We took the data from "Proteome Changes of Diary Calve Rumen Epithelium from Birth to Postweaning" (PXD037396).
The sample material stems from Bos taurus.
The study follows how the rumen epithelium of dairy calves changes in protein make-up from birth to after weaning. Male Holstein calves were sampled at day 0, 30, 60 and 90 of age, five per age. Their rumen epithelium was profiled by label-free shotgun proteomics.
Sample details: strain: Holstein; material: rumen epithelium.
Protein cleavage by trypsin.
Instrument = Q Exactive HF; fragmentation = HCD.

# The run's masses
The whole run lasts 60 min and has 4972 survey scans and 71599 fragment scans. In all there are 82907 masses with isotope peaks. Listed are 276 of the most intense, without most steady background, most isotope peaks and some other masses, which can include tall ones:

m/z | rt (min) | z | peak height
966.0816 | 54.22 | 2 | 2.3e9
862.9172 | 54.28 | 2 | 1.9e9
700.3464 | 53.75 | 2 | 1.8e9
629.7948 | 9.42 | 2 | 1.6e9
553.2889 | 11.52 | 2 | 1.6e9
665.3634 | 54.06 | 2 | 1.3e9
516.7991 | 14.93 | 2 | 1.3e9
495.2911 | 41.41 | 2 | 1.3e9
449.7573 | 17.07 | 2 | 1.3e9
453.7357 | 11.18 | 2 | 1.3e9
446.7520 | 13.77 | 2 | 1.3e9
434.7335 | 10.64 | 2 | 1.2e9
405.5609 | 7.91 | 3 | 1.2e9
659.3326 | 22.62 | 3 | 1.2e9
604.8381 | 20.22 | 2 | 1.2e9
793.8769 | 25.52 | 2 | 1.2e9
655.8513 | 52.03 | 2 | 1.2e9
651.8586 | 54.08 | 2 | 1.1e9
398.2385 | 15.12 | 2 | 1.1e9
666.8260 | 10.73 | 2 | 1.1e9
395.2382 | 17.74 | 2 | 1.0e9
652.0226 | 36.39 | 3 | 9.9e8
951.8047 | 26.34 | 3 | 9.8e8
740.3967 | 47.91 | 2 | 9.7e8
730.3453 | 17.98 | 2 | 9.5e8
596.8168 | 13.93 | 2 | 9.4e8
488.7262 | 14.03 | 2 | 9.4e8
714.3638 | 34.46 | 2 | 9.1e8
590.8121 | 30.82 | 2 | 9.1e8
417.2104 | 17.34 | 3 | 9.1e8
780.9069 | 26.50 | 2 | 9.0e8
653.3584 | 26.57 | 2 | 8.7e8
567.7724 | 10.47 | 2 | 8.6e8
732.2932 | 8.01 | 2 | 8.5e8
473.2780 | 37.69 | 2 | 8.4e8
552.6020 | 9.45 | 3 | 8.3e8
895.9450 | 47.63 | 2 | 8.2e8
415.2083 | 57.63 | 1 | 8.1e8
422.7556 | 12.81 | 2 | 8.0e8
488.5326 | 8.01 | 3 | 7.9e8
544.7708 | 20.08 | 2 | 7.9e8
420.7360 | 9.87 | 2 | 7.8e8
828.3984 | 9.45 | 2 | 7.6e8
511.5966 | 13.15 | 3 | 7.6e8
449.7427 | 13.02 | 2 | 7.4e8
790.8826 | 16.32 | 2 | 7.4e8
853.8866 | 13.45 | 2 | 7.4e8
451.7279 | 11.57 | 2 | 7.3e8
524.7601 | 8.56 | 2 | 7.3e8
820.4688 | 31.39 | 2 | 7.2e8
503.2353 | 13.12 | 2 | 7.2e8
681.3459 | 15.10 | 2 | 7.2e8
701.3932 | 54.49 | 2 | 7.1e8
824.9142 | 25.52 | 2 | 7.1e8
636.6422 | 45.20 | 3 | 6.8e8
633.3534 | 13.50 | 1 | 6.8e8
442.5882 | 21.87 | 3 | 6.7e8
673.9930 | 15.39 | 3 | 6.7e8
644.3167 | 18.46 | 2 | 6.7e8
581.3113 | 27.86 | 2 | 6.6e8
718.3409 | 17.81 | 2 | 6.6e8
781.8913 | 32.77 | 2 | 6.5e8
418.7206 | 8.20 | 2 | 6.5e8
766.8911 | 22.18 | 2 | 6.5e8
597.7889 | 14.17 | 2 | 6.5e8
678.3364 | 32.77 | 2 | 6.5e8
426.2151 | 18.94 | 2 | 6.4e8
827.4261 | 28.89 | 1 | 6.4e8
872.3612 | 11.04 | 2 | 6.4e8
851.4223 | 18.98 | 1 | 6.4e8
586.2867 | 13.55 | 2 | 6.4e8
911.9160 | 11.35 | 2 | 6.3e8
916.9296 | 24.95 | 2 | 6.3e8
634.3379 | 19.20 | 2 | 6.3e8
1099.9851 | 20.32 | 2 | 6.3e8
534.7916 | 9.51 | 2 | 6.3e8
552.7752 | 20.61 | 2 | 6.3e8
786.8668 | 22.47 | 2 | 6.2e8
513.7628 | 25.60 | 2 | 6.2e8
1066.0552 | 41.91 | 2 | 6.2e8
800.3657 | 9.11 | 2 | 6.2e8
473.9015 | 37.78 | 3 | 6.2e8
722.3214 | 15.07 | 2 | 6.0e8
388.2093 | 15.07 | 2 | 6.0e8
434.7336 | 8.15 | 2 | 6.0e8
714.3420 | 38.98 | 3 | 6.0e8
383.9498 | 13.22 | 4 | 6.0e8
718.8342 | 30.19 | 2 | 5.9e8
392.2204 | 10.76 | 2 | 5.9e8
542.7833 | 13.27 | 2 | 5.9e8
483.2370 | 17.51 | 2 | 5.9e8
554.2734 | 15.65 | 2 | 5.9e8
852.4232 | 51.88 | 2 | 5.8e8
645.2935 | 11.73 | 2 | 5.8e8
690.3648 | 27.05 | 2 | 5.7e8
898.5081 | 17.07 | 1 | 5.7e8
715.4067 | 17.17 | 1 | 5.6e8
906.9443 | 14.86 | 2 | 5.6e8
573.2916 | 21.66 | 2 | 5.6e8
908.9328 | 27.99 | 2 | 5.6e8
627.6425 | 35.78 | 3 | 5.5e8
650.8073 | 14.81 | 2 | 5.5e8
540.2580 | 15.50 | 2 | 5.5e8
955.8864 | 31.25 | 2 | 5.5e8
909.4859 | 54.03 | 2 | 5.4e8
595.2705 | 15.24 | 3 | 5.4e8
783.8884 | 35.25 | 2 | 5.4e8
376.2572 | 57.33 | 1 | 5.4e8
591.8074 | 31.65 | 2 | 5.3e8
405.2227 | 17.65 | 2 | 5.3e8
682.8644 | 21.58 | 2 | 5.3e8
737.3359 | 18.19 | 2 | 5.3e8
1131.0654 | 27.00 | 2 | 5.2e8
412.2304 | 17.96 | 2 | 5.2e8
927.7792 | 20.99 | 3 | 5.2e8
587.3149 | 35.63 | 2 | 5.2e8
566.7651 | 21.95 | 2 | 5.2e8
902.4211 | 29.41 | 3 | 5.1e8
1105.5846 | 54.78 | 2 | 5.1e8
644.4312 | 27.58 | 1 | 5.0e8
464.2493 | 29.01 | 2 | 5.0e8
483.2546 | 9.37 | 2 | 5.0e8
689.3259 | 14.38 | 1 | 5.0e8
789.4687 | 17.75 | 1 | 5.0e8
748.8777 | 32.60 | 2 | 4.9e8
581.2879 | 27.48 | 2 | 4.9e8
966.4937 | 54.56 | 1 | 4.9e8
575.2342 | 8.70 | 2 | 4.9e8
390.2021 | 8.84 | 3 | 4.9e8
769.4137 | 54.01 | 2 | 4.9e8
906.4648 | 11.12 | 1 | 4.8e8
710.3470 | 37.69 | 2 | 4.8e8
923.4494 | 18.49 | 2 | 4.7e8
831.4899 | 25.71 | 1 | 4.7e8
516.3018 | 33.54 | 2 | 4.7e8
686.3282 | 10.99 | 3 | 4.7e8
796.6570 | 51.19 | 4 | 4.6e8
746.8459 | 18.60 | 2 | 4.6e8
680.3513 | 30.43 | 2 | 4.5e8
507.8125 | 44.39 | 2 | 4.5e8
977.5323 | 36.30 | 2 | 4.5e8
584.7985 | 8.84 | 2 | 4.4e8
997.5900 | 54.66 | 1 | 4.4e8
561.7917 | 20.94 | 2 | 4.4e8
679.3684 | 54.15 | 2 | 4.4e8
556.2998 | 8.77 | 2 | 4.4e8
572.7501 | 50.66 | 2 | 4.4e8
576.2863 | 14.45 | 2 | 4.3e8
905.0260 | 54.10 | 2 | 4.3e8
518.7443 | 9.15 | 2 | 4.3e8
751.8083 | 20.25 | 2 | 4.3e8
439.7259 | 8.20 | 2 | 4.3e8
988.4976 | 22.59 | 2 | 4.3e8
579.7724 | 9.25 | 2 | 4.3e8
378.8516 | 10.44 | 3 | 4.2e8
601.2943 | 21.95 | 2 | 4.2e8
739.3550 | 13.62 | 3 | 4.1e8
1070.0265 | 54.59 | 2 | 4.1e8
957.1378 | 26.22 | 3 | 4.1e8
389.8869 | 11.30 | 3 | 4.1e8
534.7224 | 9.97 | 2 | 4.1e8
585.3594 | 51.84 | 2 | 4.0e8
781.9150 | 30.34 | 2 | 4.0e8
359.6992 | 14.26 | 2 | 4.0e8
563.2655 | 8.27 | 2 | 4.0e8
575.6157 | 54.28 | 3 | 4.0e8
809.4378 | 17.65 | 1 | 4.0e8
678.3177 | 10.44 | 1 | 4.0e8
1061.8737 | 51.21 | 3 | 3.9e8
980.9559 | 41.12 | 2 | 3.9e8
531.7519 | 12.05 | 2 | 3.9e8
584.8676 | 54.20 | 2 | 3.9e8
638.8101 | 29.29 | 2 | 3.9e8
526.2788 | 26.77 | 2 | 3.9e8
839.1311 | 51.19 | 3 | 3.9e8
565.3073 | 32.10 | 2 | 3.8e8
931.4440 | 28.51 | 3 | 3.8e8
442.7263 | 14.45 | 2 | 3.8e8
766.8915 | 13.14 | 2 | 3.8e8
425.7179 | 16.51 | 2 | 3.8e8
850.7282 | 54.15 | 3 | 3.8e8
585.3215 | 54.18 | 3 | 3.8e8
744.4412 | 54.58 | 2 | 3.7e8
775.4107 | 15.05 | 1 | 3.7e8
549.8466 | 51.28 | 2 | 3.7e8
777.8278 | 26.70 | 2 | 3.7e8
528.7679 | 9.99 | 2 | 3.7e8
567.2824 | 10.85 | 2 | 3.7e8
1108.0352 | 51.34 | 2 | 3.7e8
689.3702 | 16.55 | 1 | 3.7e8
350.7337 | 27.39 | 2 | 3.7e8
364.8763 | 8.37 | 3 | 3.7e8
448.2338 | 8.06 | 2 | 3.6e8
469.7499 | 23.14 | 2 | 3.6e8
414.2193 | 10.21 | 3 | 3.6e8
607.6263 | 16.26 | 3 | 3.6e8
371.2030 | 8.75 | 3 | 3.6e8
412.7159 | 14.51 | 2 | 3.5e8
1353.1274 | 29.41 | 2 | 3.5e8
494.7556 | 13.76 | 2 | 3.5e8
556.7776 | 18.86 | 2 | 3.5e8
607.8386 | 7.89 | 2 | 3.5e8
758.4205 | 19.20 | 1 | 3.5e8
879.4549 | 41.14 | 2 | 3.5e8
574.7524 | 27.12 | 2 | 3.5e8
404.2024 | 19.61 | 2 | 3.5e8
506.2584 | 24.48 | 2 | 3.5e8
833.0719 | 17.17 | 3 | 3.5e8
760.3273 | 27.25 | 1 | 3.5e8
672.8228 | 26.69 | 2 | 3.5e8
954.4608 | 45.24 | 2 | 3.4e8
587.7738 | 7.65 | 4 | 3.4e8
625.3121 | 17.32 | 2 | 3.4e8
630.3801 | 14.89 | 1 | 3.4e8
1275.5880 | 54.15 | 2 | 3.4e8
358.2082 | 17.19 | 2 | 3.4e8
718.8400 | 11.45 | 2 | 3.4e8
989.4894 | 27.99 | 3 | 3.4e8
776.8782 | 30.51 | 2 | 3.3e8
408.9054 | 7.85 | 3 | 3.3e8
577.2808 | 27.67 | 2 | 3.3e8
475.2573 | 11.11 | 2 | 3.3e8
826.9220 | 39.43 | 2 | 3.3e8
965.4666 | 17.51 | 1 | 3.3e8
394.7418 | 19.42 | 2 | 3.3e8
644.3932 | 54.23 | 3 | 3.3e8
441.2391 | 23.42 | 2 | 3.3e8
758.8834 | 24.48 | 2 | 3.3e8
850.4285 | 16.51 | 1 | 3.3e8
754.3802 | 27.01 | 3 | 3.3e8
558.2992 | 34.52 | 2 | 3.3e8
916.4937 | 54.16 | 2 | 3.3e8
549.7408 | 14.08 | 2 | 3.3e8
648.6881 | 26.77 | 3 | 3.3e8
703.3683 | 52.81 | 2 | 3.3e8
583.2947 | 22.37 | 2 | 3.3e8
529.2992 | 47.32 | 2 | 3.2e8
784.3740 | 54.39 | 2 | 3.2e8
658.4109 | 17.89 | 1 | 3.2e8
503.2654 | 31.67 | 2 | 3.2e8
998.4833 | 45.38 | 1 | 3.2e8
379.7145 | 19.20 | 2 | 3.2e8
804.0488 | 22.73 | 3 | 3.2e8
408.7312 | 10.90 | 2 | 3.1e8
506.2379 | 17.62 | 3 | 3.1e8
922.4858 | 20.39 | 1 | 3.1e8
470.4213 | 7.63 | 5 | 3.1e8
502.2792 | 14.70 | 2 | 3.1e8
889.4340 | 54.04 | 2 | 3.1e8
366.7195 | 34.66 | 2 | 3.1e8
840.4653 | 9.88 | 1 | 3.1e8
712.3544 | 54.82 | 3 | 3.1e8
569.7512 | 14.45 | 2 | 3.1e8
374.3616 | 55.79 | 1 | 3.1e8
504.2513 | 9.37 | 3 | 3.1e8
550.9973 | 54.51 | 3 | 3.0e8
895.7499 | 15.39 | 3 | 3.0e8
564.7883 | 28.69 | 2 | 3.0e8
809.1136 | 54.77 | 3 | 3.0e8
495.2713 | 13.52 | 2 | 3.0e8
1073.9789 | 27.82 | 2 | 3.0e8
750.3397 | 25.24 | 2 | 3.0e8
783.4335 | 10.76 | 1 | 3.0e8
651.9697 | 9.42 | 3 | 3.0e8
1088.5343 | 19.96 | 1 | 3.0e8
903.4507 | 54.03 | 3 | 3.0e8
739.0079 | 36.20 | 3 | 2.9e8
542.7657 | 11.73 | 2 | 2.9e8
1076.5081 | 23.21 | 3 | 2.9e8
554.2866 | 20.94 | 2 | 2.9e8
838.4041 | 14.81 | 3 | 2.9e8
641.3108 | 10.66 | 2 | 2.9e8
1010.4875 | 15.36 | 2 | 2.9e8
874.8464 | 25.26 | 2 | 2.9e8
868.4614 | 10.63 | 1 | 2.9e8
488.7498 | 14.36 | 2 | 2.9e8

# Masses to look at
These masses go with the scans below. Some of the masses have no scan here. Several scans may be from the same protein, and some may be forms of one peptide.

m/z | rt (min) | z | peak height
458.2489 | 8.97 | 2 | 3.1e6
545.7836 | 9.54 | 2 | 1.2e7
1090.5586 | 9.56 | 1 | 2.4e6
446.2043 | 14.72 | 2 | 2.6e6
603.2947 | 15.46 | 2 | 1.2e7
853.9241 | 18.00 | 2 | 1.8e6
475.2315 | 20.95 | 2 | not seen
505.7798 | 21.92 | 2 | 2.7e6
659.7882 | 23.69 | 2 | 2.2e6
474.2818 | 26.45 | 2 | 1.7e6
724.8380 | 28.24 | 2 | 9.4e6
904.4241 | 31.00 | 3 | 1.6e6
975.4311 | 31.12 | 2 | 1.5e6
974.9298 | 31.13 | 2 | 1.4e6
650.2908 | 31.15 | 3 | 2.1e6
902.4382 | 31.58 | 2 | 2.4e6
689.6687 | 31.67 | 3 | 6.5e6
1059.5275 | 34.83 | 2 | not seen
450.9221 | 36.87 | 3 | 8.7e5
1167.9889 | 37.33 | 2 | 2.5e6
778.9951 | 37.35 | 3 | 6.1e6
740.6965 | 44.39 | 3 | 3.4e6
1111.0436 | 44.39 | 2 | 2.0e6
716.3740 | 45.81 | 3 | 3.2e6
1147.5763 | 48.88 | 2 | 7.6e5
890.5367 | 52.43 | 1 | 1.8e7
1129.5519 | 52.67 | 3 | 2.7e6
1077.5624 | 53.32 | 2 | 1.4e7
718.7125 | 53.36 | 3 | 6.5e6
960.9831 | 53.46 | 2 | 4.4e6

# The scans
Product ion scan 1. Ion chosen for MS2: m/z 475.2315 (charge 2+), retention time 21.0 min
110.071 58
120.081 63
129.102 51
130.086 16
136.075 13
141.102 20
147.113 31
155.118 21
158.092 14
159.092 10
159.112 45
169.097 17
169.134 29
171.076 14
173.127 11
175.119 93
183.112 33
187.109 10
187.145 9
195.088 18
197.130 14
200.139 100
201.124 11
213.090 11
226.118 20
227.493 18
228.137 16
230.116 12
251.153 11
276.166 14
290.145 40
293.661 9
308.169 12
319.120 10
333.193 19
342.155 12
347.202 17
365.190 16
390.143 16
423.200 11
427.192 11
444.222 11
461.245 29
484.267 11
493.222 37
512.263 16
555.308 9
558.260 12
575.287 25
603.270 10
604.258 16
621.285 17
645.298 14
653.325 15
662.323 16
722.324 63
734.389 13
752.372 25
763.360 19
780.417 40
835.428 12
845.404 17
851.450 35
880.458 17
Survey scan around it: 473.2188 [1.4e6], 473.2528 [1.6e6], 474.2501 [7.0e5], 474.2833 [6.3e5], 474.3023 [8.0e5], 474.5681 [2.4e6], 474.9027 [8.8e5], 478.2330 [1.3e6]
ID: NLTQC(+57.02)WK
Posterior probability: 99%
Protein: Aldehyde oxidase 1 (AOX1, P48034)
Fragment annotation: 147.113 is y1 +K | 333.193 is y2 +W | 493.222 is y3 +C(+57.02) | 621.285 is y4 +Q | 722.324 is y5 +T | 835.428 is y6 +L | 228.137 is b2 +NL | 129.102 is y1-H2O | 130.086 is y1-NH3 | 603.270 is y4-H2O | 604.258 is y4-NH3 | 200.139 is a2 | 390.143 is TQC(+57.02) internal | 159.092 is imm(W)
Another precursor seems to contribute: AVHGFFTSNNATR/3 at m/z 474.57, with 175.119 is y1 | 276.166 is y2 | 461.245 is y4 | 512.263 is b5 | 575.287 is y5 | 662.323 is y6

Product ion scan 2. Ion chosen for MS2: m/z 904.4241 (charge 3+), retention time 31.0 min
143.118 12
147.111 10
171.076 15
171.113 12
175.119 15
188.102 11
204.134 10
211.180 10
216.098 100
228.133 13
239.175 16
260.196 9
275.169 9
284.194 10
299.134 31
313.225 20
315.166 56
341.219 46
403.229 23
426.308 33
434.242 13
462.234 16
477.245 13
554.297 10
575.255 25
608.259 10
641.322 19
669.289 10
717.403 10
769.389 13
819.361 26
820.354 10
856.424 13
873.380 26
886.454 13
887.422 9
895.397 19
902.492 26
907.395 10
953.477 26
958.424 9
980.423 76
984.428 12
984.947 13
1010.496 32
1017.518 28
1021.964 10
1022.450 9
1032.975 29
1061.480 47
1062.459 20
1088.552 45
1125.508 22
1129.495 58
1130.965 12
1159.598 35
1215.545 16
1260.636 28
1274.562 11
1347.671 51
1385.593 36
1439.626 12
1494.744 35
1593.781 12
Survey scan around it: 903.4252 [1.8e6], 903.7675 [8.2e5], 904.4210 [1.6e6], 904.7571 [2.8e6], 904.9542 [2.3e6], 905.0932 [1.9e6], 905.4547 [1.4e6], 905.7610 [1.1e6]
ID: GLLGLP(+15.99)GQP(+15.99)GPP(+15.99)GHP(+15.99)GPP(+15.99)GEP(+15.99)GMDGAAGK
Posterior probability: 65%
Also possible: GLLGLP(+15.99)GQP(+15.99)GP(+15.99)PGHP(+15.99)GPP(+15.99)GEP(+15.99)GMDGAAGK 5%
Localization is not certain.
Protein: Collagen alpha-1(XVI) chain (COL16A1, A0AAA9TRJ7), if the peptide is right
Fragment annotation for the first candidate: 147.111 is y1 +K | 204.134 is y2 +G | 275.169 is y3 +A | 403.229 is y5 +GA | 819.361 is y9 | 1215.545 is y13 | 608.259 is y13 2+ | 1385.593 is y15 +P(+15.99)G | 895.397 is y19 2+ | 980.423 is y21 2+ +P(+15.99)G | 1129.495 is y24 2+ +P(+15.99)GQ | 171.113 is b2 +GL | 284.194 is b3 +L | 341.219 is b4 +G | 1593.781 is b17 | 1274.562 is b28-NH3 2+ | 143.118 is a2 | 313.225 is a4 | 299.134 is P(+15.99)GQ internal | 575.255 is P(+15.99)GPP(+15.99)GH internal

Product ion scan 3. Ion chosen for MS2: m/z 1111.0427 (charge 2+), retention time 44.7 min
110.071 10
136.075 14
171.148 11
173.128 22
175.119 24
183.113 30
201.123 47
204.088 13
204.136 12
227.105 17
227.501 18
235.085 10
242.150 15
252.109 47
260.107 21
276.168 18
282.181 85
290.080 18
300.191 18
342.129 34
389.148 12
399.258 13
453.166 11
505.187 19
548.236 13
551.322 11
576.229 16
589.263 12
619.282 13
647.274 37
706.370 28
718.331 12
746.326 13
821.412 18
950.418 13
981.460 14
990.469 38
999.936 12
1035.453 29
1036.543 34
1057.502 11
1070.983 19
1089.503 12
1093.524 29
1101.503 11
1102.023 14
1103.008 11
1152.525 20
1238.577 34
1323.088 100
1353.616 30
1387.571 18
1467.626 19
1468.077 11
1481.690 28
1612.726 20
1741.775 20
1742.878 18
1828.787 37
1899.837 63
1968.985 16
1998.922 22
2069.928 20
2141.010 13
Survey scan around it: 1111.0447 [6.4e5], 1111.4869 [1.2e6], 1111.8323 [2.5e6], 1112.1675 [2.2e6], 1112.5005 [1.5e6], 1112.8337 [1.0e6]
ID: NHPEPTLTQLNDALGGNLC(+57.02)R picked at isotope +1
Posterior probability: 60%
Protein: Aldehyde oxidase 1 (AOX1, P48034), if the peptide is right
Fragment annotation: 175.119 is y1 +R | 1089.503 is y10 | 1742.878 is y16 | 1968.985 is y18 +PE | 252.109 is b2 +NH | 235.085 is b2-NH3 | 1102.023 is precursor-NH3 2+ | 110.071 is imm(H)

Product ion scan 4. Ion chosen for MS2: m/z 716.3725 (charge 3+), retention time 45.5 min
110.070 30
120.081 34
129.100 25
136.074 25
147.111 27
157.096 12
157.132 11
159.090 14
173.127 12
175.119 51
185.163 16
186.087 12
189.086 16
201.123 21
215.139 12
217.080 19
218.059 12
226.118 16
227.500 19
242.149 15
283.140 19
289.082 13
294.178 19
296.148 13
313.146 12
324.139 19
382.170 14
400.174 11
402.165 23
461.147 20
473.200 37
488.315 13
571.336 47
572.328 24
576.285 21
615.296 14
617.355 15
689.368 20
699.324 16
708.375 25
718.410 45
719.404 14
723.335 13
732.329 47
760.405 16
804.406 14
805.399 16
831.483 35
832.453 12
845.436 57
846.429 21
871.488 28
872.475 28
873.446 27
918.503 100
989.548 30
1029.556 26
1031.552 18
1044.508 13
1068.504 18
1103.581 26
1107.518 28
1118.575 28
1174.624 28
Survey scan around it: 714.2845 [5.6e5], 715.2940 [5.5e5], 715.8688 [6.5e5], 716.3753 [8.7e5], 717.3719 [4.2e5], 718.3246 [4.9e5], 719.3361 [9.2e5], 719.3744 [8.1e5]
ID: C(+57.02)KDIGSALQANASLTELSLR
Posterior probability: 99%
Protein: Ribonuclease inhibitor (RNH1, A0AAA9SSX1)
Fragment annotation: 175.119 is y1 +R | 488.315 is y4 +LSL | 617.355 is y5 +E | 718.410 is y6 +T | 831.483 is y7 +L | 918.503 is y8 +S | 989.548 is y9 +A | 1103.581 is y10 +N | 1174.624 is y11 +A | 872.475 is y17 2+ | 732.329 is b7 | 1044.508 is b10 +LQA | 615.296 is b12 2+ +NA

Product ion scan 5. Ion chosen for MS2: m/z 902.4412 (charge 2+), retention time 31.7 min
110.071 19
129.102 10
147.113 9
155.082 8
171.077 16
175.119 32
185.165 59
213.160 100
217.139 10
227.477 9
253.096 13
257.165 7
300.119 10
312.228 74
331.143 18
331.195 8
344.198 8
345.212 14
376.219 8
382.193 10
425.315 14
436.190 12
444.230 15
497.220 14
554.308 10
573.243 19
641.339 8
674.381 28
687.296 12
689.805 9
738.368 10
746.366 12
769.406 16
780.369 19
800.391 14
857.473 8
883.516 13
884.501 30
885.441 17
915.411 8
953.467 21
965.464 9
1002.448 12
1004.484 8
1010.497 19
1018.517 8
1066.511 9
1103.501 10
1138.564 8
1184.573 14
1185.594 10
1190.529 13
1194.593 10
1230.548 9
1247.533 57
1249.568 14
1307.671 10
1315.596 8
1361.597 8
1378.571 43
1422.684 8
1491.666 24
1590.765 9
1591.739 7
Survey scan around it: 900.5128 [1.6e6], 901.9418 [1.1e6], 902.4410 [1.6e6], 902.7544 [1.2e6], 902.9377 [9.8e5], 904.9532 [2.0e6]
ID: IMHDIQTSEEMLTQK
Posterior probability: 90%
Protein: IKBKB interacting protein (IKBIP, A0AAA9RXF3)
Fragment annotation: 147.113 is y1 +K | 376.219 is y3 +TQ | 965.464 is y8 | 1066.511 is y9 +T | 1422.684 is y12 +DIQ | 780.369 is y13 2+ +H | 382.193 is b3 +IMH | 497.220 is b4 +D | 738.368 is b6 +IQ | 129.102 is y1-H2O | 217.139 is a2 | 110.071 is imm(H)
Another precursor seems to contribute: VIVLMGSTSDLNHC(+57.02)EK/2 at m/z 901.94, with 213.160 is b2 | 312.228 is b3 | 425.315 is b4 | 436.190 is y3 | 573.243 is y4 | 1247.533 is y11 | 1378.571 is y12 | 1491.666 is y13

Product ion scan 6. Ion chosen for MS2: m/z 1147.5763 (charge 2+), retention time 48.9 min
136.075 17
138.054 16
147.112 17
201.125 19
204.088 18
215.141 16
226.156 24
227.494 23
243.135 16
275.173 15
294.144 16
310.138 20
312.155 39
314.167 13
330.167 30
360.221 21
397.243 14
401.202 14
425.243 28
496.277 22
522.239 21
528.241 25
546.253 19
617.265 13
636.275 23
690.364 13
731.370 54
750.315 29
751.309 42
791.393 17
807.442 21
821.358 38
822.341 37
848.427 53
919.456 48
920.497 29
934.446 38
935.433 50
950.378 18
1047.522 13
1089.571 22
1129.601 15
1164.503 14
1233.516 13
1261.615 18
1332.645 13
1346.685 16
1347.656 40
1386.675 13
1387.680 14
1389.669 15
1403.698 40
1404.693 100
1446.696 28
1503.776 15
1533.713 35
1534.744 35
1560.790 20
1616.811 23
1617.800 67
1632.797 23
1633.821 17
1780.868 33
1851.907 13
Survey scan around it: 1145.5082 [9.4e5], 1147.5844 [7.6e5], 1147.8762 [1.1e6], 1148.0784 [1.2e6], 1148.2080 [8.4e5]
ID: ELSIAYGGVGPTTILAN(+0.98)NSC(+57.02)QK
Posterior probability: 80%
Also possible: ELSIAYGGVGPTTILANN(+0.98)SC(+57.02)QK 10%
Localization is not certain.
Protein: Aldehyde oxidase 1 (AOX1, P48034)
Fragment annotation for the first candidate: 147.112 is y1 +K | 275.173 is y2 +Q | 522.239 is y4 +SC(+57.02) | 636.275 is y5 +N | 751.309 is y6 +N(+0.98) | 822.341 is y7 +A | 935.433 is y8 +L | 1347.656 is y12 | 1404.693 is y13 +G | 1503.776 is y14 +V | 1560.790 is y15 +G | 1617.800 is y16 +G | 1780.868 is y17 +Y | 1851.907 is y18 +A | 243.135 is b2 +EL | 330.167 is b3 +S | 791.393 is b8 | 1386.675 is y13-H2O | 1387.680 is y13-NH3 | 312.155 is b3-H2O | 425.243 is b4-H2O | 496.277 is b5-H2O | 215.141 is a2 | 201.125 is LS internal | 136.075 is imm(Y)

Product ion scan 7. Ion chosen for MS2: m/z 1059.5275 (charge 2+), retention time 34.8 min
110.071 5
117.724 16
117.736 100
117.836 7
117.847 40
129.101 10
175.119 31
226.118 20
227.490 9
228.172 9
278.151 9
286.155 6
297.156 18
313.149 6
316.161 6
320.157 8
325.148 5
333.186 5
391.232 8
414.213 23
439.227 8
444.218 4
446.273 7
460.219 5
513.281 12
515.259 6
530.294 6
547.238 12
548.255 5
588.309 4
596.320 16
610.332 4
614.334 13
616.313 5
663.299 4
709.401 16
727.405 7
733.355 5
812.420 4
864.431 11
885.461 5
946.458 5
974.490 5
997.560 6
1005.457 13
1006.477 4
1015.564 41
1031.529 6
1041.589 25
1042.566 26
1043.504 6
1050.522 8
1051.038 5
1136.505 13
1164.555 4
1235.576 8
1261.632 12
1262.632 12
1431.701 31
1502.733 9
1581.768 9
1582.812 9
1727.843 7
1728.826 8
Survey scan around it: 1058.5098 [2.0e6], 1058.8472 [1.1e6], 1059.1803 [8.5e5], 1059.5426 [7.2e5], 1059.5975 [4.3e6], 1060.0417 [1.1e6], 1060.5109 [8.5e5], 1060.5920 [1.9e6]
ID: VKYPQAPVVMGNTSVGPDMK
Posterior probability: 90%
Protein: Aldehyde oxidase 1 (AOX1, P48034)
Fragment annotation: 278.151 is y2 +MK | 733.355 is y7 | 1005.457 is y10 +GNT | 1136.505 is y11 +M | 1235.576 is y12 +V | 1431.701 is y14 +PV | 1502.733 is y15 +A | 1727.843 is y17 +PQ | 864.431 is y17 2+ | 228.172 is b2 +VK | 391.232 is b3 +Y | 129.101 is y1-H2O | 1050.522 is precursor-H2O 2+ | 1051.038 is precursor-NH3 2+

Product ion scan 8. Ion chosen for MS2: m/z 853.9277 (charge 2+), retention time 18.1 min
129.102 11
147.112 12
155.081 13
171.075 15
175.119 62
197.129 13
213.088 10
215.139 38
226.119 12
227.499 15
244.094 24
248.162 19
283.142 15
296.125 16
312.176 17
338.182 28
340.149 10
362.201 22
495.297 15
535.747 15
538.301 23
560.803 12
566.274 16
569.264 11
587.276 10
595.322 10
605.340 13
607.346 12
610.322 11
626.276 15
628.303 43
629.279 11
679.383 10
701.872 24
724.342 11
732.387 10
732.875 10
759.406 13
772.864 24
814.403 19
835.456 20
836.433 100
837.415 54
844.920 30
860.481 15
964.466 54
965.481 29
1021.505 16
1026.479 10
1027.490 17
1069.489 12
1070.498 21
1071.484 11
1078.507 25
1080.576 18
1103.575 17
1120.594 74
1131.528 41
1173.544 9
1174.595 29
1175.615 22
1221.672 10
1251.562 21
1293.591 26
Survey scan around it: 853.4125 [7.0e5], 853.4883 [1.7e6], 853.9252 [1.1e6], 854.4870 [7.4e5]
ID: EIDQTPYKQEINTK
Posterior probability: 99%
Protein: Aldehyde oxidase 1 (AOX1, P48034)
Fragment annotation: 147.112 is y1 +K | 248.162 is y2 +T | 362.201 is y3 +N | 732.387 is y6 +QEI | 860.481 is y7 +K | 1120.594 is y9 +PY | 560.803 is y9 2+ | 732.875 is y12 2+ +DQT | 587.276 is b5 | 129.102 is y1-H2O | 1103.575 is y9-NH3 | 340.149 is b3-H2O | 569.264 is b5-H2O | 215.139 is a2 | 844.920 is precursor-H2O 2+ | 759.406 is PYKQEI internal

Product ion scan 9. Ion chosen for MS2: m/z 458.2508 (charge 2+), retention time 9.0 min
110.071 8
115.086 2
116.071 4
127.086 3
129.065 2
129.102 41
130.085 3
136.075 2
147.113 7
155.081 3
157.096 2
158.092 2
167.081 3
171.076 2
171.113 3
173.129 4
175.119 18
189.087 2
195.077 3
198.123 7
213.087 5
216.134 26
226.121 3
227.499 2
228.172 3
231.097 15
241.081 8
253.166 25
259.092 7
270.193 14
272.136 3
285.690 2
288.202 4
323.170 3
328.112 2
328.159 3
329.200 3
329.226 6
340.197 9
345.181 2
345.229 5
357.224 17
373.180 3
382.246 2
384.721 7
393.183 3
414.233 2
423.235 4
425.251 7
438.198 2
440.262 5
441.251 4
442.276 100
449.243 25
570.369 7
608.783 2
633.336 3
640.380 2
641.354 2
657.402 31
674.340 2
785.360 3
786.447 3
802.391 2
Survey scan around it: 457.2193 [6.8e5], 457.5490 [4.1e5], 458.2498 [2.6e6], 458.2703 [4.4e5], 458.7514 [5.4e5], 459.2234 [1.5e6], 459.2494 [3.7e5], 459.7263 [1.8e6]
ID: EESKPGLR
Posterior probability: 99%
Protein: Ribonuclease inhibitor (RNH1, A0AAA9SSX1)
Fragment annotation: 175.119 is y1 +R | 288.202 is y2 +L | 345.229 is y3 +G | 442.276 is y4 +P | 570.369 is y5 +K | 285.690 is y5 2+ | 657.402 is y6 +S | 329.200 is y6 2+ | 786.447 is y7 +E | 259.092 is b2 +EE | 158.092 is y1-NH3 | 270.193 is y2-H2O | 425.251 is y4-NH3 | 640.380 is y6-NH3 | 384.721 is y7-H2O 2+ | 241.081 is b2-H2O | 328.112 is b3-H2O | 231.097 is a2 | 449.243 is precursor-H2O 2+ | 127.086 is PG-CO internal | 155.081 is PG internal | 171.113 is GL internal | 198.123 is SK-H2O internal | 216.134 is SK internal

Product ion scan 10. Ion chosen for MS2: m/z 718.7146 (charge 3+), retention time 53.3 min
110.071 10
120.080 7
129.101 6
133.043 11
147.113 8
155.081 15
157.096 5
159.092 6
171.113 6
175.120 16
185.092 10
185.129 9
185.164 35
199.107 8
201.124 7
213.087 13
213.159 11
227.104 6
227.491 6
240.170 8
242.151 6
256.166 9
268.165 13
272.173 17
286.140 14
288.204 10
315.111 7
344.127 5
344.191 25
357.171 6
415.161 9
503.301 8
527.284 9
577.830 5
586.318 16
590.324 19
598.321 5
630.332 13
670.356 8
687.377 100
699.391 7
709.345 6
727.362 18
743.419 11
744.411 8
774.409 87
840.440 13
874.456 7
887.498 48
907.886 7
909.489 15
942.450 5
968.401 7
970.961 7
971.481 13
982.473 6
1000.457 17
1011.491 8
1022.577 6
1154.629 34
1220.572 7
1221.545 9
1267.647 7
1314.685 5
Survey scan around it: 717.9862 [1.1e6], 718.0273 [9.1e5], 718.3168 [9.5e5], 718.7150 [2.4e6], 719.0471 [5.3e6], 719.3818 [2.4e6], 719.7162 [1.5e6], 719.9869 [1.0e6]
ID: LGDAGLAELC(+57.02)PGLLSPSSQLR
Posterior probability: 99%
Protein: Ribonuclease inhibitor (RNH1, A0AAA9SSX1)
Fragment annotation: 175.120 is y1 +R | 288.204 is y2 +L | 503.301 is y4 +SQ | 590.324 is y5 +S | 687.377 is y6 +P | 344.191 is y6 2+ | 774.409 is y7 +S | 887.498 is y8 +L | 577.830 is y11 2+ +PGL | 1314.685 is y12 +C(+57.02) | 171.113 is b2 +LG | 286.140 is b3 +D | 357.171 is b4 +A | 527.284 is b6 +GL | 598.321 is b7 +A | 727.362 is b8 +E | 840.440 is b9 +L | 1267.647 is b13 | 670.356 is y6-NH3 | 709.345 is b8-H2O | 982.473 is b10-H2O | 155.081 is PG internal | 157.096 is SP-CO internal | 185.092 is SP internal | 185.129 is LA internal | 201.124 is LS internal | 242.151 is QL internal | 268.165 is PGL internal | 315.111 is C(+57.02)PG internal | 133.043 is imm(C(cam))

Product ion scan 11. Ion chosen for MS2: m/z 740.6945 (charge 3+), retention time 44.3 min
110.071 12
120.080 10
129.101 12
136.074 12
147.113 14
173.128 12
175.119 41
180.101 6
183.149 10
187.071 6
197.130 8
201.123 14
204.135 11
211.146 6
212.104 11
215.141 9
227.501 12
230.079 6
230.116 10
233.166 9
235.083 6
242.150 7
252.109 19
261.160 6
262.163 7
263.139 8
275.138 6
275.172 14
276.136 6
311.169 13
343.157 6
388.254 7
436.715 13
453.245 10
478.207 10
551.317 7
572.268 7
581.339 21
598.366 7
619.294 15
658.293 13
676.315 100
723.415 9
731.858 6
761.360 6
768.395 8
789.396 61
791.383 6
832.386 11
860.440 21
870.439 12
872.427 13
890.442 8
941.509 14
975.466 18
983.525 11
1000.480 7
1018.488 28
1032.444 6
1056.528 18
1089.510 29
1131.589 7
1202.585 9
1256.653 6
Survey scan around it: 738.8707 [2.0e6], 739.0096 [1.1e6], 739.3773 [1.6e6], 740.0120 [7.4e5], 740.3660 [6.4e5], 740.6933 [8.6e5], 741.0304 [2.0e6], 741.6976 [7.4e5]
ID: NHPEPTLTQLNDALGGNLC(+57.02)R
Posterior probability: 99%
Protein: Aldehyde oxidase 1 (AOX1, P48034)
Fragment annotation: 175.119 is y1 +R | 619.294 is y5 | 860.440 is y8 +ALG | 975.466 is y9 +D | 1089.510 is y10 +N | 1202.585 is y11 +L | 252.109 is b2 +NH | 478.207 is b4 +PE | 676.315 is b6 +PT | 789.396 is b7 +L | 890.442 is b8 +T | 1018.488 is b9 +Q | 1131.589 is b10 +L | 235.083 is b2-NH3 | 658.293 is b6-H2O | 872.427 is b8-H2O | 436.715 is b8-H2O 2+ | 1000.480 is b9-H2O | 187.071 is DA internal | 197.130 is TL-H2O internal | 215.141 is TL internal | 230.079 is ND internal | 242.150 is QL internal | 110.071 is imm(H)

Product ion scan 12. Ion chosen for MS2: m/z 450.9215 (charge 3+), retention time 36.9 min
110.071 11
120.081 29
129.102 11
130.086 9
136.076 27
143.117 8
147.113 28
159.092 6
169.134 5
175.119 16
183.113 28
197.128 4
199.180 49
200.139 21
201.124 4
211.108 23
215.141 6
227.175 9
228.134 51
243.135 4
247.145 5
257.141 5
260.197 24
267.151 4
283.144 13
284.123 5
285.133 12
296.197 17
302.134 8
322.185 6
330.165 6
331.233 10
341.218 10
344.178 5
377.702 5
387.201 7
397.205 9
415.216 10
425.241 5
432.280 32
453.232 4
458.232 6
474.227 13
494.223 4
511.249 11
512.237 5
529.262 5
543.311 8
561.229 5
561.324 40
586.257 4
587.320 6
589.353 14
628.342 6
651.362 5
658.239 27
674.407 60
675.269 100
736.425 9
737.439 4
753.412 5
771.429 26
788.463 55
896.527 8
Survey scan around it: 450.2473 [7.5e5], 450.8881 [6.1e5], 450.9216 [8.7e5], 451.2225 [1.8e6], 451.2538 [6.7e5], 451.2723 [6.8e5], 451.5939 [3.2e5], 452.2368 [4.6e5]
ID: GIFHPVIISPDR
Posterior probability: 90%
Protein: Aldehyde oxidase 1 (AOX1, P48034)
Fragment annotation: 175.119 is y1 +R | 387.201 is y3 +PD | 474.227 is y4 +S | 587.320 is y5 +I | 896.527 is y8 +PVI | 651.362 is b6 | 143.117 is a2 | 110.071 is imm(H) | 120.081 is imm(F)

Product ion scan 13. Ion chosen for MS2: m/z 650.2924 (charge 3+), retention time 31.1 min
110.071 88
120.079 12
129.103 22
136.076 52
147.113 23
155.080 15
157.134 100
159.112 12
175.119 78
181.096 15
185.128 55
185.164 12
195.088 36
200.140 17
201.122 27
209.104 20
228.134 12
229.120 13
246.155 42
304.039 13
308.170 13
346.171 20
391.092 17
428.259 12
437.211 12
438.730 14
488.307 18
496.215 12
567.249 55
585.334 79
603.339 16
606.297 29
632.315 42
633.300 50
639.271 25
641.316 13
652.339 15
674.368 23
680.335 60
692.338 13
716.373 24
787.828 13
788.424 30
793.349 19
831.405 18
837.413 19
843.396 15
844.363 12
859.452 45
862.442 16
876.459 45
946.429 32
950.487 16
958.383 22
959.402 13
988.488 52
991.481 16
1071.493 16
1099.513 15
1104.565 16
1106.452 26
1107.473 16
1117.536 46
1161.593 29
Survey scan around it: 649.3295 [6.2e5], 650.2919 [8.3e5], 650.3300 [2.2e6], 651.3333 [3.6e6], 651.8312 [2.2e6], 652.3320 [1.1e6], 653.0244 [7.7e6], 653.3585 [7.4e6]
ID: HATGEAIYC(+57.02)DDMPVVDR
Posterior probability: 99%
Protein: Aldehyde oxidase 1 (AOX1, P48034)
Fragment annotation: 175.119 is y1 +R | 585.334 is y5 | 716.373 is y6 +M | 831.405 is y7 +D | 946.429 is y8 +D | 1106.452 is y9 +C(+57.02) | 209.104 is b2 +HA | 496.215 is b5 +TGE | 567.249 is b6 +A | 680.335 is b7 +I | 843.396 is b8 +Y | 652.339 is a7 | 391.092 is C(+57.02)DD internal | 110.071 is imm(H) | 136.076 is imm(Y)
Another precursor seems to contribute: HGLEAVSIMDAR/2 at m/z 649.83, with 195.088 is b2 | 246.155 is y2 | 308.170 is b3 | 437.211 is b4 | 692.338 is y6 | 862.442 is y8 | 991.481 is y9 | 1104.565 is y10 | 1161.593 is y11

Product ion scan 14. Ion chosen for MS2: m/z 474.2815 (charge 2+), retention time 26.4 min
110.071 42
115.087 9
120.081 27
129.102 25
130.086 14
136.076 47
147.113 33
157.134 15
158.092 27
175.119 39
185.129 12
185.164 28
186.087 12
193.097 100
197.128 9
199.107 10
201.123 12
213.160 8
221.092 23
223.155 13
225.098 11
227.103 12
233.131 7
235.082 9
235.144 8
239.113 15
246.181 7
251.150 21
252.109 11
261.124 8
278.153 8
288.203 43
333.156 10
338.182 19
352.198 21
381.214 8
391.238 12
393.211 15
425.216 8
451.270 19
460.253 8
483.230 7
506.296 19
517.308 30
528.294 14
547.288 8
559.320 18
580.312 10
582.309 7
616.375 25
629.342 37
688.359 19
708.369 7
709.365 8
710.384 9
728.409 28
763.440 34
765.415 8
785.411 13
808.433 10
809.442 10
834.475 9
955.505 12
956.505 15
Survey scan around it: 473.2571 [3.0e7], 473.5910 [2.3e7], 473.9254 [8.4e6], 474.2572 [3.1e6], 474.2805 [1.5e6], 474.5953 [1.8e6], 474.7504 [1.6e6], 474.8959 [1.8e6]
ID: LFAVQEIK
Posterior probability: 55%
Also possible: LAFVQEIK 30%; LAASVPYVK 10%
Protein: Cholesterol 7-alpha-monooxygenase (CYP7A1, E1BM29), if the peptide is right
Fragment annotation for the first candidate: 147.113 is y1 +K | 517.308 is y4 +QEI | 616.375 is y5 +V | 834.475 is y7 +FA | 559.320 is b5 | 688.359 is b6 +E | 129.102 is y1-H2O | 130.086 is y1-NH3 | 120.081 is imm(F)

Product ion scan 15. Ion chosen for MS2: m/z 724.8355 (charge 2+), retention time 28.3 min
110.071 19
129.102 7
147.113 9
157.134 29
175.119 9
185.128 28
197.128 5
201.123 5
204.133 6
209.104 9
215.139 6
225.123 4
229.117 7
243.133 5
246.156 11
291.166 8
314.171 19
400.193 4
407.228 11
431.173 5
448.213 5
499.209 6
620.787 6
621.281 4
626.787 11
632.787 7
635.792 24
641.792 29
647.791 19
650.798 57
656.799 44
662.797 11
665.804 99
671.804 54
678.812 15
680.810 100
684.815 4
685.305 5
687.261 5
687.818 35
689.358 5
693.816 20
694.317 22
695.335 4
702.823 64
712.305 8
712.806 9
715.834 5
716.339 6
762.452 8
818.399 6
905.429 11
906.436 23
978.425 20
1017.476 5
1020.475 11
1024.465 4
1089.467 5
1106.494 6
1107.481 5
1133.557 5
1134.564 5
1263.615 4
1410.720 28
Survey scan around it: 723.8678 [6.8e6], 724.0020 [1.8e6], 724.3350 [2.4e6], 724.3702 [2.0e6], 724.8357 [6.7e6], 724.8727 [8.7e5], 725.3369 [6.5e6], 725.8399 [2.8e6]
ID: LDIQ(+0.98)C(+57.02)EQLSDAR
Posterior probability: 75%
Also possible: LDIQC(+57.02)EQLSDAR picked at isotope +1 15%
A deamidated peptide is hard to tell from a heavier isotope of the unmodified one.
Protein: Ribonuclease inhibitor (RNH1, A0AAA9SSX1)
Fragment annotation for the first candidate: 175.119 is y1 +R | 246.156 is y2 +A | 448.213 is y4 +SD | 689.358 is y6 +QL | 818.399 is y7 +E | 978.425 is y8 +C(+57.02) | 1107.481 is y9 +Q(+0.98) | 229.117 is b2 +LD | 1089.467 is y9-H2O | 201.123 is a2 | 715.834 is precursor-H2O 2+ | 716.339 is precursor-H2O 2+ 13C

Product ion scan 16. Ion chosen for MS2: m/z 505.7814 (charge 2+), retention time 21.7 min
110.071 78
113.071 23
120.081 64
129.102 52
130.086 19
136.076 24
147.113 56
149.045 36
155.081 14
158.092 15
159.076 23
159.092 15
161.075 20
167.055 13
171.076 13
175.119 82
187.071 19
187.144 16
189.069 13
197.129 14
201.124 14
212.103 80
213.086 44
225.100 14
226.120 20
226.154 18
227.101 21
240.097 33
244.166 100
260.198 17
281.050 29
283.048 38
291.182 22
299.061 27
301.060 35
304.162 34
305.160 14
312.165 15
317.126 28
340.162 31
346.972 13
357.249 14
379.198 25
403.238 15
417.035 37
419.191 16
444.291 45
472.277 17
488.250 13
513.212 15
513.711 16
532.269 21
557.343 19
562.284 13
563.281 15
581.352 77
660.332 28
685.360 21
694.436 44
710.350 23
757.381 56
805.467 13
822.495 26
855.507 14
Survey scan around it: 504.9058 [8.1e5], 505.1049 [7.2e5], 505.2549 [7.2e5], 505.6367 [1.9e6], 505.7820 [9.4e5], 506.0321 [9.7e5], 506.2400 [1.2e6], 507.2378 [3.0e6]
ID: GMQLHGVLR
Posterior probability: 99%
Protein: Extended synaptotagmin-1 (ESYT1, A0AAF6DMB5)
Fragment annotation: 175.119 is y1 +R | 444.291 is y4 +GVL | 581.352 is y5 +H | 291.182 is y5 2+ | 694.436 is y6 +L | 822.495 is y7 +Q | 189.069 is b2 +GM | 317.126 is b3 +Q | 158.092 is y1-NH3 | 805.467 is y7-NH3 | 403.238 is y7-NH3 2+ | 161.075 is a2 | 110.071 is imm(H)

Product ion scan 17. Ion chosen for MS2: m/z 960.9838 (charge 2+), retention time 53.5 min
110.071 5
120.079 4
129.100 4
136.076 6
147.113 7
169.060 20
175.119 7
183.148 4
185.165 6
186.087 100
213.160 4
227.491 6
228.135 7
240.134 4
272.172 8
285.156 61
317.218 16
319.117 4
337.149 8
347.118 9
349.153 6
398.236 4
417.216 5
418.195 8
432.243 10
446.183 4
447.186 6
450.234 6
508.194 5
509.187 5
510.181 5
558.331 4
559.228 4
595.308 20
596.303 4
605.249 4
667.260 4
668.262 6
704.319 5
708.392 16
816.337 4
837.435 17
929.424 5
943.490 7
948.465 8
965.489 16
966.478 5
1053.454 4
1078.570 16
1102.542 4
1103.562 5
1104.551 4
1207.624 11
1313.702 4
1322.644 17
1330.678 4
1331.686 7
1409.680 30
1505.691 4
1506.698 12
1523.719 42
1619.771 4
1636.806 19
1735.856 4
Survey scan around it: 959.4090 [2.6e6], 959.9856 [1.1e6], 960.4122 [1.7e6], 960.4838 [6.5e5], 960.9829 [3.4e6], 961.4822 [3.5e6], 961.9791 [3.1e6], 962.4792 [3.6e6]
ID: GQVLNSDELQELYDGLK
Posterior probability: 99%
Protein: Pyridoxal kinase (PDXK, Q0II59)
Fragment annotation: 147.113 is y1 +K | 317.218 is y3 +GL | 432.243 is y4 +D | 595.308 is y5 +Y | 708.392 is y6 +L | 837.435 is y7 +E | 965.489 is y8 +Q | 1078.570 is y9 +L | 1207.624 is y10 +E | 1322.644 is y11 +D | 1409.680 is y12 +S | 1523.719 is y13 +N | 1636.806 is y14 +L | 186.087 is b2 +GQ | 285.156 is b3 +V | 398.236 is b4 +L | 129.100 is y1-H2O | 948.465 is y8-NH3 | 1506.698 is y13-NH3 | 1619.771 is y14-NH3 | 169.060 is b2-NH3 | 185.165 is VL-CO internal | 213.160 is VL internal | 228.135 is QV internal | 136.076 is imm(Y)

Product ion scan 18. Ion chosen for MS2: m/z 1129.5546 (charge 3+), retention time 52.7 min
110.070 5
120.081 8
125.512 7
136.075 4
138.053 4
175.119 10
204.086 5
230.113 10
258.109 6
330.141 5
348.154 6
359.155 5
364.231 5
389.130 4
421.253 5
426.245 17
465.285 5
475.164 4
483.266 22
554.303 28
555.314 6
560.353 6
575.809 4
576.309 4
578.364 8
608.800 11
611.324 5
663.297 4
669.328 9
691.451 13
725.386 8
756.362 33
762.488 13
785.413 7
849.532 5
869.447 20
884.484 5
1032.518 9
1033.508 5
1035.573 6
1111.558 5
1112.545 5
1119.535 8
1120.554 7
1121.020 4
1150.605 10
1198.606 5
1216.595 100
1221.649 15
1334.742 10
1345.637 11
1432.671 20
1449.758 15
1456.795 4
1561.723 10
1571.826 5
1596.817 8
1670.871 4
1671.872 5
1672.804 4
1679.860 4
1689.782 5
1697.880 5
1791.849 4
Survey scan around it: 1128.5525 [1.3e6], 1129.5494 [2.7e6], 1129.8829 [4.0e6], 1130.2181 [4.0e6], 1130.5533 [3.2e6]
ID: ILHTLLASGEDALDFTQESEPSYISDAGPPGR
Posterior probability: 99%
Protein: Nuclear pore complex protein Nup93 (NUP93, A5PJZ5)
Fragment annotation: 175.119 is y1 +R | 426.245 is y4 +PPG | 483.266 is y5 +G | 554.303 is y6 +A | 669.328 is y7 +D | 756.362 is y8 +S | 869.447 is y9 +I | 1032.518 is y10 +Y | 1119.535 is y11 +S | 1216.595 is y12 +P | 608.800 is y12 2+ | 1345.637 is y13 +E | 1432.671 is y14 +S | 1561.723 is y15 +E | 1689.782 is y16 +Q | 364.231 is b3 +ILH | 465.285 is b4 +T | 578.364 is b5 +L | 691.451 is b6 +L | 762.488 is b7 +A | 849.532 is b8 +S | 1035.573 is b10 +GE | 1150.605 is b11 +D | 575.809 is b11 2+ | 1221.649 is b12 +A | 611.324 is b12 2+ | 1334.742 is b13 +L | 1449.758 is b14 +D | 725.386 is b14 2+ | 1596.817 is b15 +F | 1697.880 is b16 +T | 560.353 is b5-H2O | 1679.860 is b16-H2O | 230.113 is TQ internal | 258.109 is QE internal | 348.154 is PSY internal | 359.155 is TQE internal | 389.130 is SGED internal | 663.297 is PSYISD internal | 110.070 is imm(H) | 120.081 is imm(F) | 136.075 is imm(Y) | 576.309 is b11 2+ 13C

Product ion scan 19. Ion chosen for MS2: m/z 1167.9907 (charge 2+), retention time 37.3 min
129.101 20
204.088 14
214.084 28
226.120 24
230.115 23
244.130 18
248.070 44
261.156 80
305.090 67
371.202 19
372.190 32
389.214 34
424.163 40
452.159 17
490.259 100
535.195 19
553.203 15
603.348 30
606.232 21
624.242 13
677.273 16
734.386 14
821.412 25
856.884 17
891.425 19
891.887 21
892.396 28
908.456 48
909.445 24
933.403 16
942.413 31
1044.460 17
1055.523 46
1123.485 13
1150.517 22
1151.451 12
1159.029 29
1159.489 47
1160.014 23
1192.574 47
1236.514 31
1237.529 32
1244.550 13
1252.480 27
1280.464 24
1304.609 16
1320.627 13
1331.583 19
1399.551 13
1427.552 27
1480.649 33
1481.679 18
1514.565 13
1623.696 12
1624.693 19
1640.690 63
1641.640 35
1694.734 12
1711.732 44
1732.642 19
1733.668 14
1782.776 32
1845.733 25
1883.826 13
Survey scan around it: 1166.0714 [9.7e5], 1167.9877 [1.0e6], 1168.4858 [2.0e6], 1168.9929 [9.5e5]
ID: SC(+57.02)GFTAAC(+57.02)C(+57.02)QHFSSMLTQNK
Posterior probability: 99%
Protein: Ribonuclease inhibitor (RNH1, A0AAA9SSX1)
Fragment annotation: 261.156 is y2 +NK | 389.214 is y3 +Q | 490.259 is y4 +T | 603.348 is y5 +L | 734.386 is y6 +M | 821.412 is y7 +S | 908.456 is y8 +S | 1055.523 is y9 +F | 1192.574 is y10 +H | 1320.627 is y11 +Q | 1480.649 is y12 +C(+57.02) | 1640.690 is y13 +C(+57.02) | 1711.732 is y14 +A | 1782.776 is y15 +A | 891.887 is y15 2+ | 1883.826 is y16 +T | 942.413 is y16 2+ | 1044.460 is y18 2+ +GF | 248.070 is b2 +SC(+57.02) | 305.090 is b3 +G | 452.159 is b4 +F | 553.203 is b5 +T | 624.242 is b6 +A | 1280.464 is b11 | 1427.552 is b12 +F | 1514.565 is b13 +S | 1732.642 is b15 +SM | 1845.733 is b16 +L | 129.101 is y1-H2O | 244.130 is y2-NH3 | 371.202 is y3-H2O | 372.190 is y3-NH3 | 891.425 is y8-NH3 | 1623.696 is y13-NH3 | 1694.734 is y14-NH3 | 933.403 is y16-H2O 2+ | 535.195 is b5-H2O | 606.232 is b6-H2O | 677.273 is b7-H2O | 424.163 is a4 | 1159.489 is precursor-NH3 2+ | 230.115 is TQ internal | 892.396 is y15 2+ 13C | 1624.693 is y13-NH3 13C

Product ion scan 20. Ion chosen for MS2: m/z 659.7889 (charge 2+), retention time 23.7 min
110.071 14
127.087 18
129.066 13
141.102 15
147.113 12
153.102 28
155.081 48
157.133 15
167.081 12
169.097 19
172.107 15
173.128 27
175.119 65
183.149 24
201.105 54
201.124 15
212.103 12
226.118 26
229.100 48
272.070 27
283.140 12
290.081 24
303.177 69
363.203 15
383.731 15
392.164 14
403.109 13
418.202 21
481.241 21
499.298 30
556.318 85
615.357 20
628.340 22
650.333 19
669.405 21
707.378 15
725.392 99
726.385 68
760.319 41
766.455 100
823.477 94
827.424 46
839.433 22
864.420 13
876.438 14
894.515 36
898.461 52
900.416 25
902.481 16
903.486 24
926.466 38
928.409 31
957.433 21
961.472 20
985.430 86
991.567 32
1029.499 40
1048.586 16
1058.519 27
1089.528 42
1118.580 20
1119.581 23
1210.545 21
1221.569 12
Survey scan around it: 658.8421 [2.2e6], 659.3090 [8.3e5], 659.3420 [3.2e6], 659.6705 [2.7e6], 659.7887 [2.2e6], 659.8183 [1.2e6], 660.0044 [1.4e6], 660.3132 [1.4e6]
ID: EC(+57.02)MATSSYTLR
Posterior probability: 99%
Protein: Aldehyde oxidase 1 (AOX1, P48034)
Fragment annotation: 175.119 is y1 +R | 827.424 is y7 | 898.461 is y8 +A | 1029.499 is y9 +M | 290.081 is b2 +EC(+57.02) | 272.070 is b2-H2O | 403.109 is b3-H2O
Another precursor seems to contribute: SGDRGETGPAGPAGPIGPVGAR/3 at m/z 659.34, with 303.177 is y3 | 499.298 is y5 | 556.318 is y6 | 669.405 is y7 | 760.319 is b8 | 766.455 is y8 | 823.477 is y9 | 894.515 is y10 | 928.409 is b10 | 985.430 is b11 | 991.567 is y11 | 1048.586 is y12 | 1210.545 is b14

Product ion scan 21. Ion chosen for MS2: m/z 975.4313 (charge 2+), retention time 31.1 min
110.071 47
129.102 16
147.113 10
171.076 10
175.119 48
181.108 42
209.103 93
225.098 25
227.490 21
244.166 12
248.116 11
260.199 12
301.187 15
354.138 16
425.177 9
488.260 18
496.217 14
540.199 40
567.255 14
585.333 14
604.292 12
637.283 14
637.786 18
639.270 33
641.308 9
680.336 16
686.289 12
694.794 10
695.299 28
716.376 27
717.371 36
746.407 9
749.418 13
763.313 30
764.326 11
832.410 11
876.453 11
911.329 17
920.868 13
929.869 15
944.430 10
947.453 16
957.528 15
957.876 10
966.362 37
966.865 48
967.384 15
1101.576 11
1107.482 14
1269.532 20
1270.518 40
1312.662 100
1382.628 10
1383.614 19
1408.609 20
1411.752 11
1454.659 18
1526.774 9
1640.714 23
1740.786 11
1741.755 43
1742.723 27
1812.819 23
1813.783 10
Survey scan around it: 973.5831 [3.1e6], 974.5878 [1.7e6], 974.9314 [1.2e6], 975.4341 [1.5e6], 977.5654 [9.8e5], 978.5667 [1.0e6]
ID: HATGEAIYC(+57.02)DDMPVVDR picked at isotope +1
Posterior probability: 90%
Protein: Aldehyde oxidase 1 (AOX1, P48034)
Fragment annotation: 175.119 is y1 +R | 585.333 is y5 | 716.376 is y6 +M | 1269.532 is y10 | 1382.628 is y11 +I | 1740.786 is y15 | 209.103 is b2 +HA | 496.217 is b5 +TGE | 567.255 is b6 +A | 680.336 is b7 +I | 181.108 is a2 | 110.071 is imm(H)

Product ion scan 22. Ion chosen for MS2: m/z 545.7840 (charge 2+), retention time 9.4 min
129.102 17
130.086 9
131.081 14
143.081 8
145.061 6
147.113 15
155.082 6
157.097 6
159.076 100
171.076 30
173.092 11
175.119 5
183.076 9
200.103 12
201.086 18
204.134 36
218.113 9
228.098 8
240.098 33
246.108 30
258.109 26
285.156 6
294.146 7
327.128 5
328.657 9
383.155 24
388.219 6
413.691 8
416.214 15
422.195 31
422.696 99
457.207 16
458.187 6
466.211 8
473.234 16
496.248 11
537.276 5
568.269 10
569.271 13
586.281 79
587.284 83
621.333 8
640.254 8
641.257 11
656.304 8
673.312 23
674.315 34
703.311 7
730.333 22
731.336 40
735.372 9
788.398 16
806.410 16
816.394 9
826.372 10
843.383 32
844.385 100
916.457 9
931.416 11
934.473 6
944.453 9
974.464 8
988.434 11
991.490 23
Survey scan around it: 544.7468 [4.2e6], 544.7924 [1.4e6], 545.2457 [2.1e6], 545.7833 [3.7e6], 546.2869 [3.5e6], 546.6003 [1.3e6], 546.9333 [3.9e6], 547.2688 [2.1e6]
ID: RQAMSELQK
Posterior probability: 85%
Protein: CBFA2/RUNX1 partner transcriptional co-repressor 3 (CBFA2T3, A0A3Q1LYI7)
Fragment annotation: 147.113 is y1 +K | 735.372 is y6 | 806.410 is y7 +A | 934.473 is y8 +Q | 703.311 is b6 | 816.394 is b7 +L | 944.453 is b8 +Q | 129.102 is y1-H2O | 130.086 is y1-NH3 | 788.398 is y7-H2O | 916.457 is y8-H2O | 537.276 is precursor-NH3 2+

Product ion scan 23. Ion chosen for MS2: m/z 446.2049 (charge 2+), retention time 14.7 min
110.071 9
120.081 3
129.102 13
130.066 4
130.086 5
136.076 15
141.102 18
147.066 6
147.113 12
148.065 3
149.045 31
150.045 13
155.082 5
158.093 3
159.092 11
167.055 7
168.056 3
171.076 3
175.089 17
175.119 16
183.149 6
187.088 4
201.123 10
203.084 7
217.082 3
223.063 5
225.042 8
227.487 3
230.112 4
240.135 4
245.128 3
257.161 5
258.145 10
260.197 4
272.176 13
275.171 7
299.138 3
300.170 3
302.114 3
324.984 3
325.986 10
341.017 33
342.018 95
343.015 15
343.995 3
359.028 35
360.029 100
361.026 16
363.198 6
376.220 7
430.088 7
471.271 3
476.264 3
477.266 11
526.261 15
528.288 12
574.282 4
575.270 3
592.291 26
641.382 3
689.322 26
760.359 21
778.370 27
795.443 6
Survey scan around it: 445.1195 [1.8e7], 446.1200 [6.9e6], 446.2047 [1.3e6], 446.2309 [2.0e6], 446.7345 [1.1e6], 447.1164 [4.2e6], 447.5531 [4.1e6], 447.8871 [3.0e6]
ID: MAYYTSR
Posterior probability: 99%
Protein: Collagen alpha-1(XVI) chain (COL16A1, A0AAA9TRJ7)
Fragment annotation: 175.119 is y1 +R | 363.198 is y3 +TS | 526.261 is y4 +Y | 689.322 is y5 +Y | 760.359 is y6 +A | 203.084 is b2 +MA | 158.093 is y1-NH3 | 175.089 is a2 | 136.076 is imm(Y)

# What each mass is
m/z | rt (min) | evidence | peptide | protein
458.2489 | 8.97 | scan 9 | EESKPGLR | RNH1
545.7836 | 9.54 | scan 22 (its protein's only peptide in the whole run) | RQAMSELQK | CBFA2T3 (rests on one peptide)
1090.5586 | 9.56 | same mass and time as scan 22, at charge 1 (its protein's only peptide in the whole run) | RQAMSELQK | CBFA2T3 (rests on one peptide)
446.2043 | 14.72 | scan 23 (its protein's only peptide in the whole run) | MAYYTSR | COL16A1 (rests on one peptide)
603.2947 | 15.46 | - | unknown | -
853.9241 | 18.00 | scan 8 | EIDQTPYKQEINTK | AOX1
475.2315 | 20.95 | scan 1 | NLTQC(+57.02)WK | AOX1
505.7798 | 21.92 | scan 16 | GMQLHGVLR | ESYT1
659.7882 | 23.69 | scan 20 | EC(+57.02)MATSSYTLR | AOX1
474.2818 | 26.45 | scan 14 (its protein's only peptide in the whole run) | LFAVQEIK (uncertain) | CYP7A1, if the peptide is right (rests on one peptide)
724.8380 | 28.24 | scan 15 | LDIQ(+0.98)C(+57.02)EQLSDAR (uncertain) | RNH1
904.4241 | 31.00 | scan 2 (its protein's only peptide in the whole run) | GLLGLP(+15.99)GQP(+15.99)GPP(+15.99)GHP(+15.99)GPP(+15.99)GEP(+15.99)GMDGAAGK (uncertain) | COL16A1, if the peptide is right (rests on one peptide)
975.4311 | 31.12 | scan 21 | HATGEAIYC(+57.02)DDMPVVDR picked at isotope +1 | AOX1
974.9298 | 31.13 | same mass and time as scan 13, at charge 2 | HATGEAIYC(+57.02)DDMPVVDR | AOX1
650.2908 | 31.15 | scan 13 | HATGEAIYC(+57.02)DDMPVVDR | AOX1
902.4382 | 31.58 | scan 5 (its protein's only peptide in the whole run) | IMHDIQTSEEMLTQK | IKBIP (rests on one peptide)
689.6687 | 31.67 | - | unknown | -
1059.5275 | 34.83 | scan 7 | VKYPQAPVVMGNTSVGPDMK | AOX1
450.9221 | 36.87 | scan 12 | GIFHPVIISPDR | AOX1
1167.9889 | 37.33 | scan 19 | SC(+57.02)GFTAAC(+57.02)C(+57.02)QHFSSMLTQNK | RNH1
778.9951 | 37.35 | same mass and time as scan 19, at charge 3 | SC(+57.02)GFTAAC(+57.02)C(+57.02)QHFSSMLTQNK | RNH1
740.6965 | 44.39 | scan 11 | NHPEPTLTQLNDALGGNLC(+57.02)R | AOX1
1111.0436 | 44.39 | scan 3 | NHPEPTLTQLNDALGGNLC(+57.02)R picked at isotope +1 (uncertain) | AOX1, if the peptide is right
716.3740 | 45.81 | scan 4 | C(+57.02)KDIGSALQANASLTELSLR | RNH1
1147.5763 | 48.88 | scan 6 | ELSIAYGGVGPTTILAN(+0.98)NSC(+57.02)QK (site uncertain) | AOX1
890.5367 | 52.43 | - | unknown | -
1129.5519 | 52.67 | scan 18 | ILHTLLASGEDALDFTQESEPSYISDAGPPGR | NUP93
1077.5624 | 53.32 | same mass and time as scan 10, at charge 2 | LGDAGLAELC(+57.02)PGLLSPSSQLR | RNH1
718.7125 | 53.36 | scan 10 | LGDAGLAELC(+57.02)PGLLSPSSQLR | RNH1
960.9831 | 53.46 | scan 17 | GQVLNSDELQELYDGLK | PDXK

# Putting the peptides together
- Scans 1, 6, 7, 8, 11, 12, 13, 20 and 21: 8 peptides of Aldehyde oxidase 1 (AOX1, P48034). These scans cover residues 131-150, 257-276, 279-290, 458-479, 592-608 and 959-990 of its 1339 residues. Scan 3 may belong here too.
- Scans 4, 9, 10, 15 and 19: 5 peptides of Ribonuclease inhibitor (RNH1, A0AAA9SSX1). These scans cover residues 77-88, 114-133, 308-328, 391-410 and 520-527 of its 530 residues.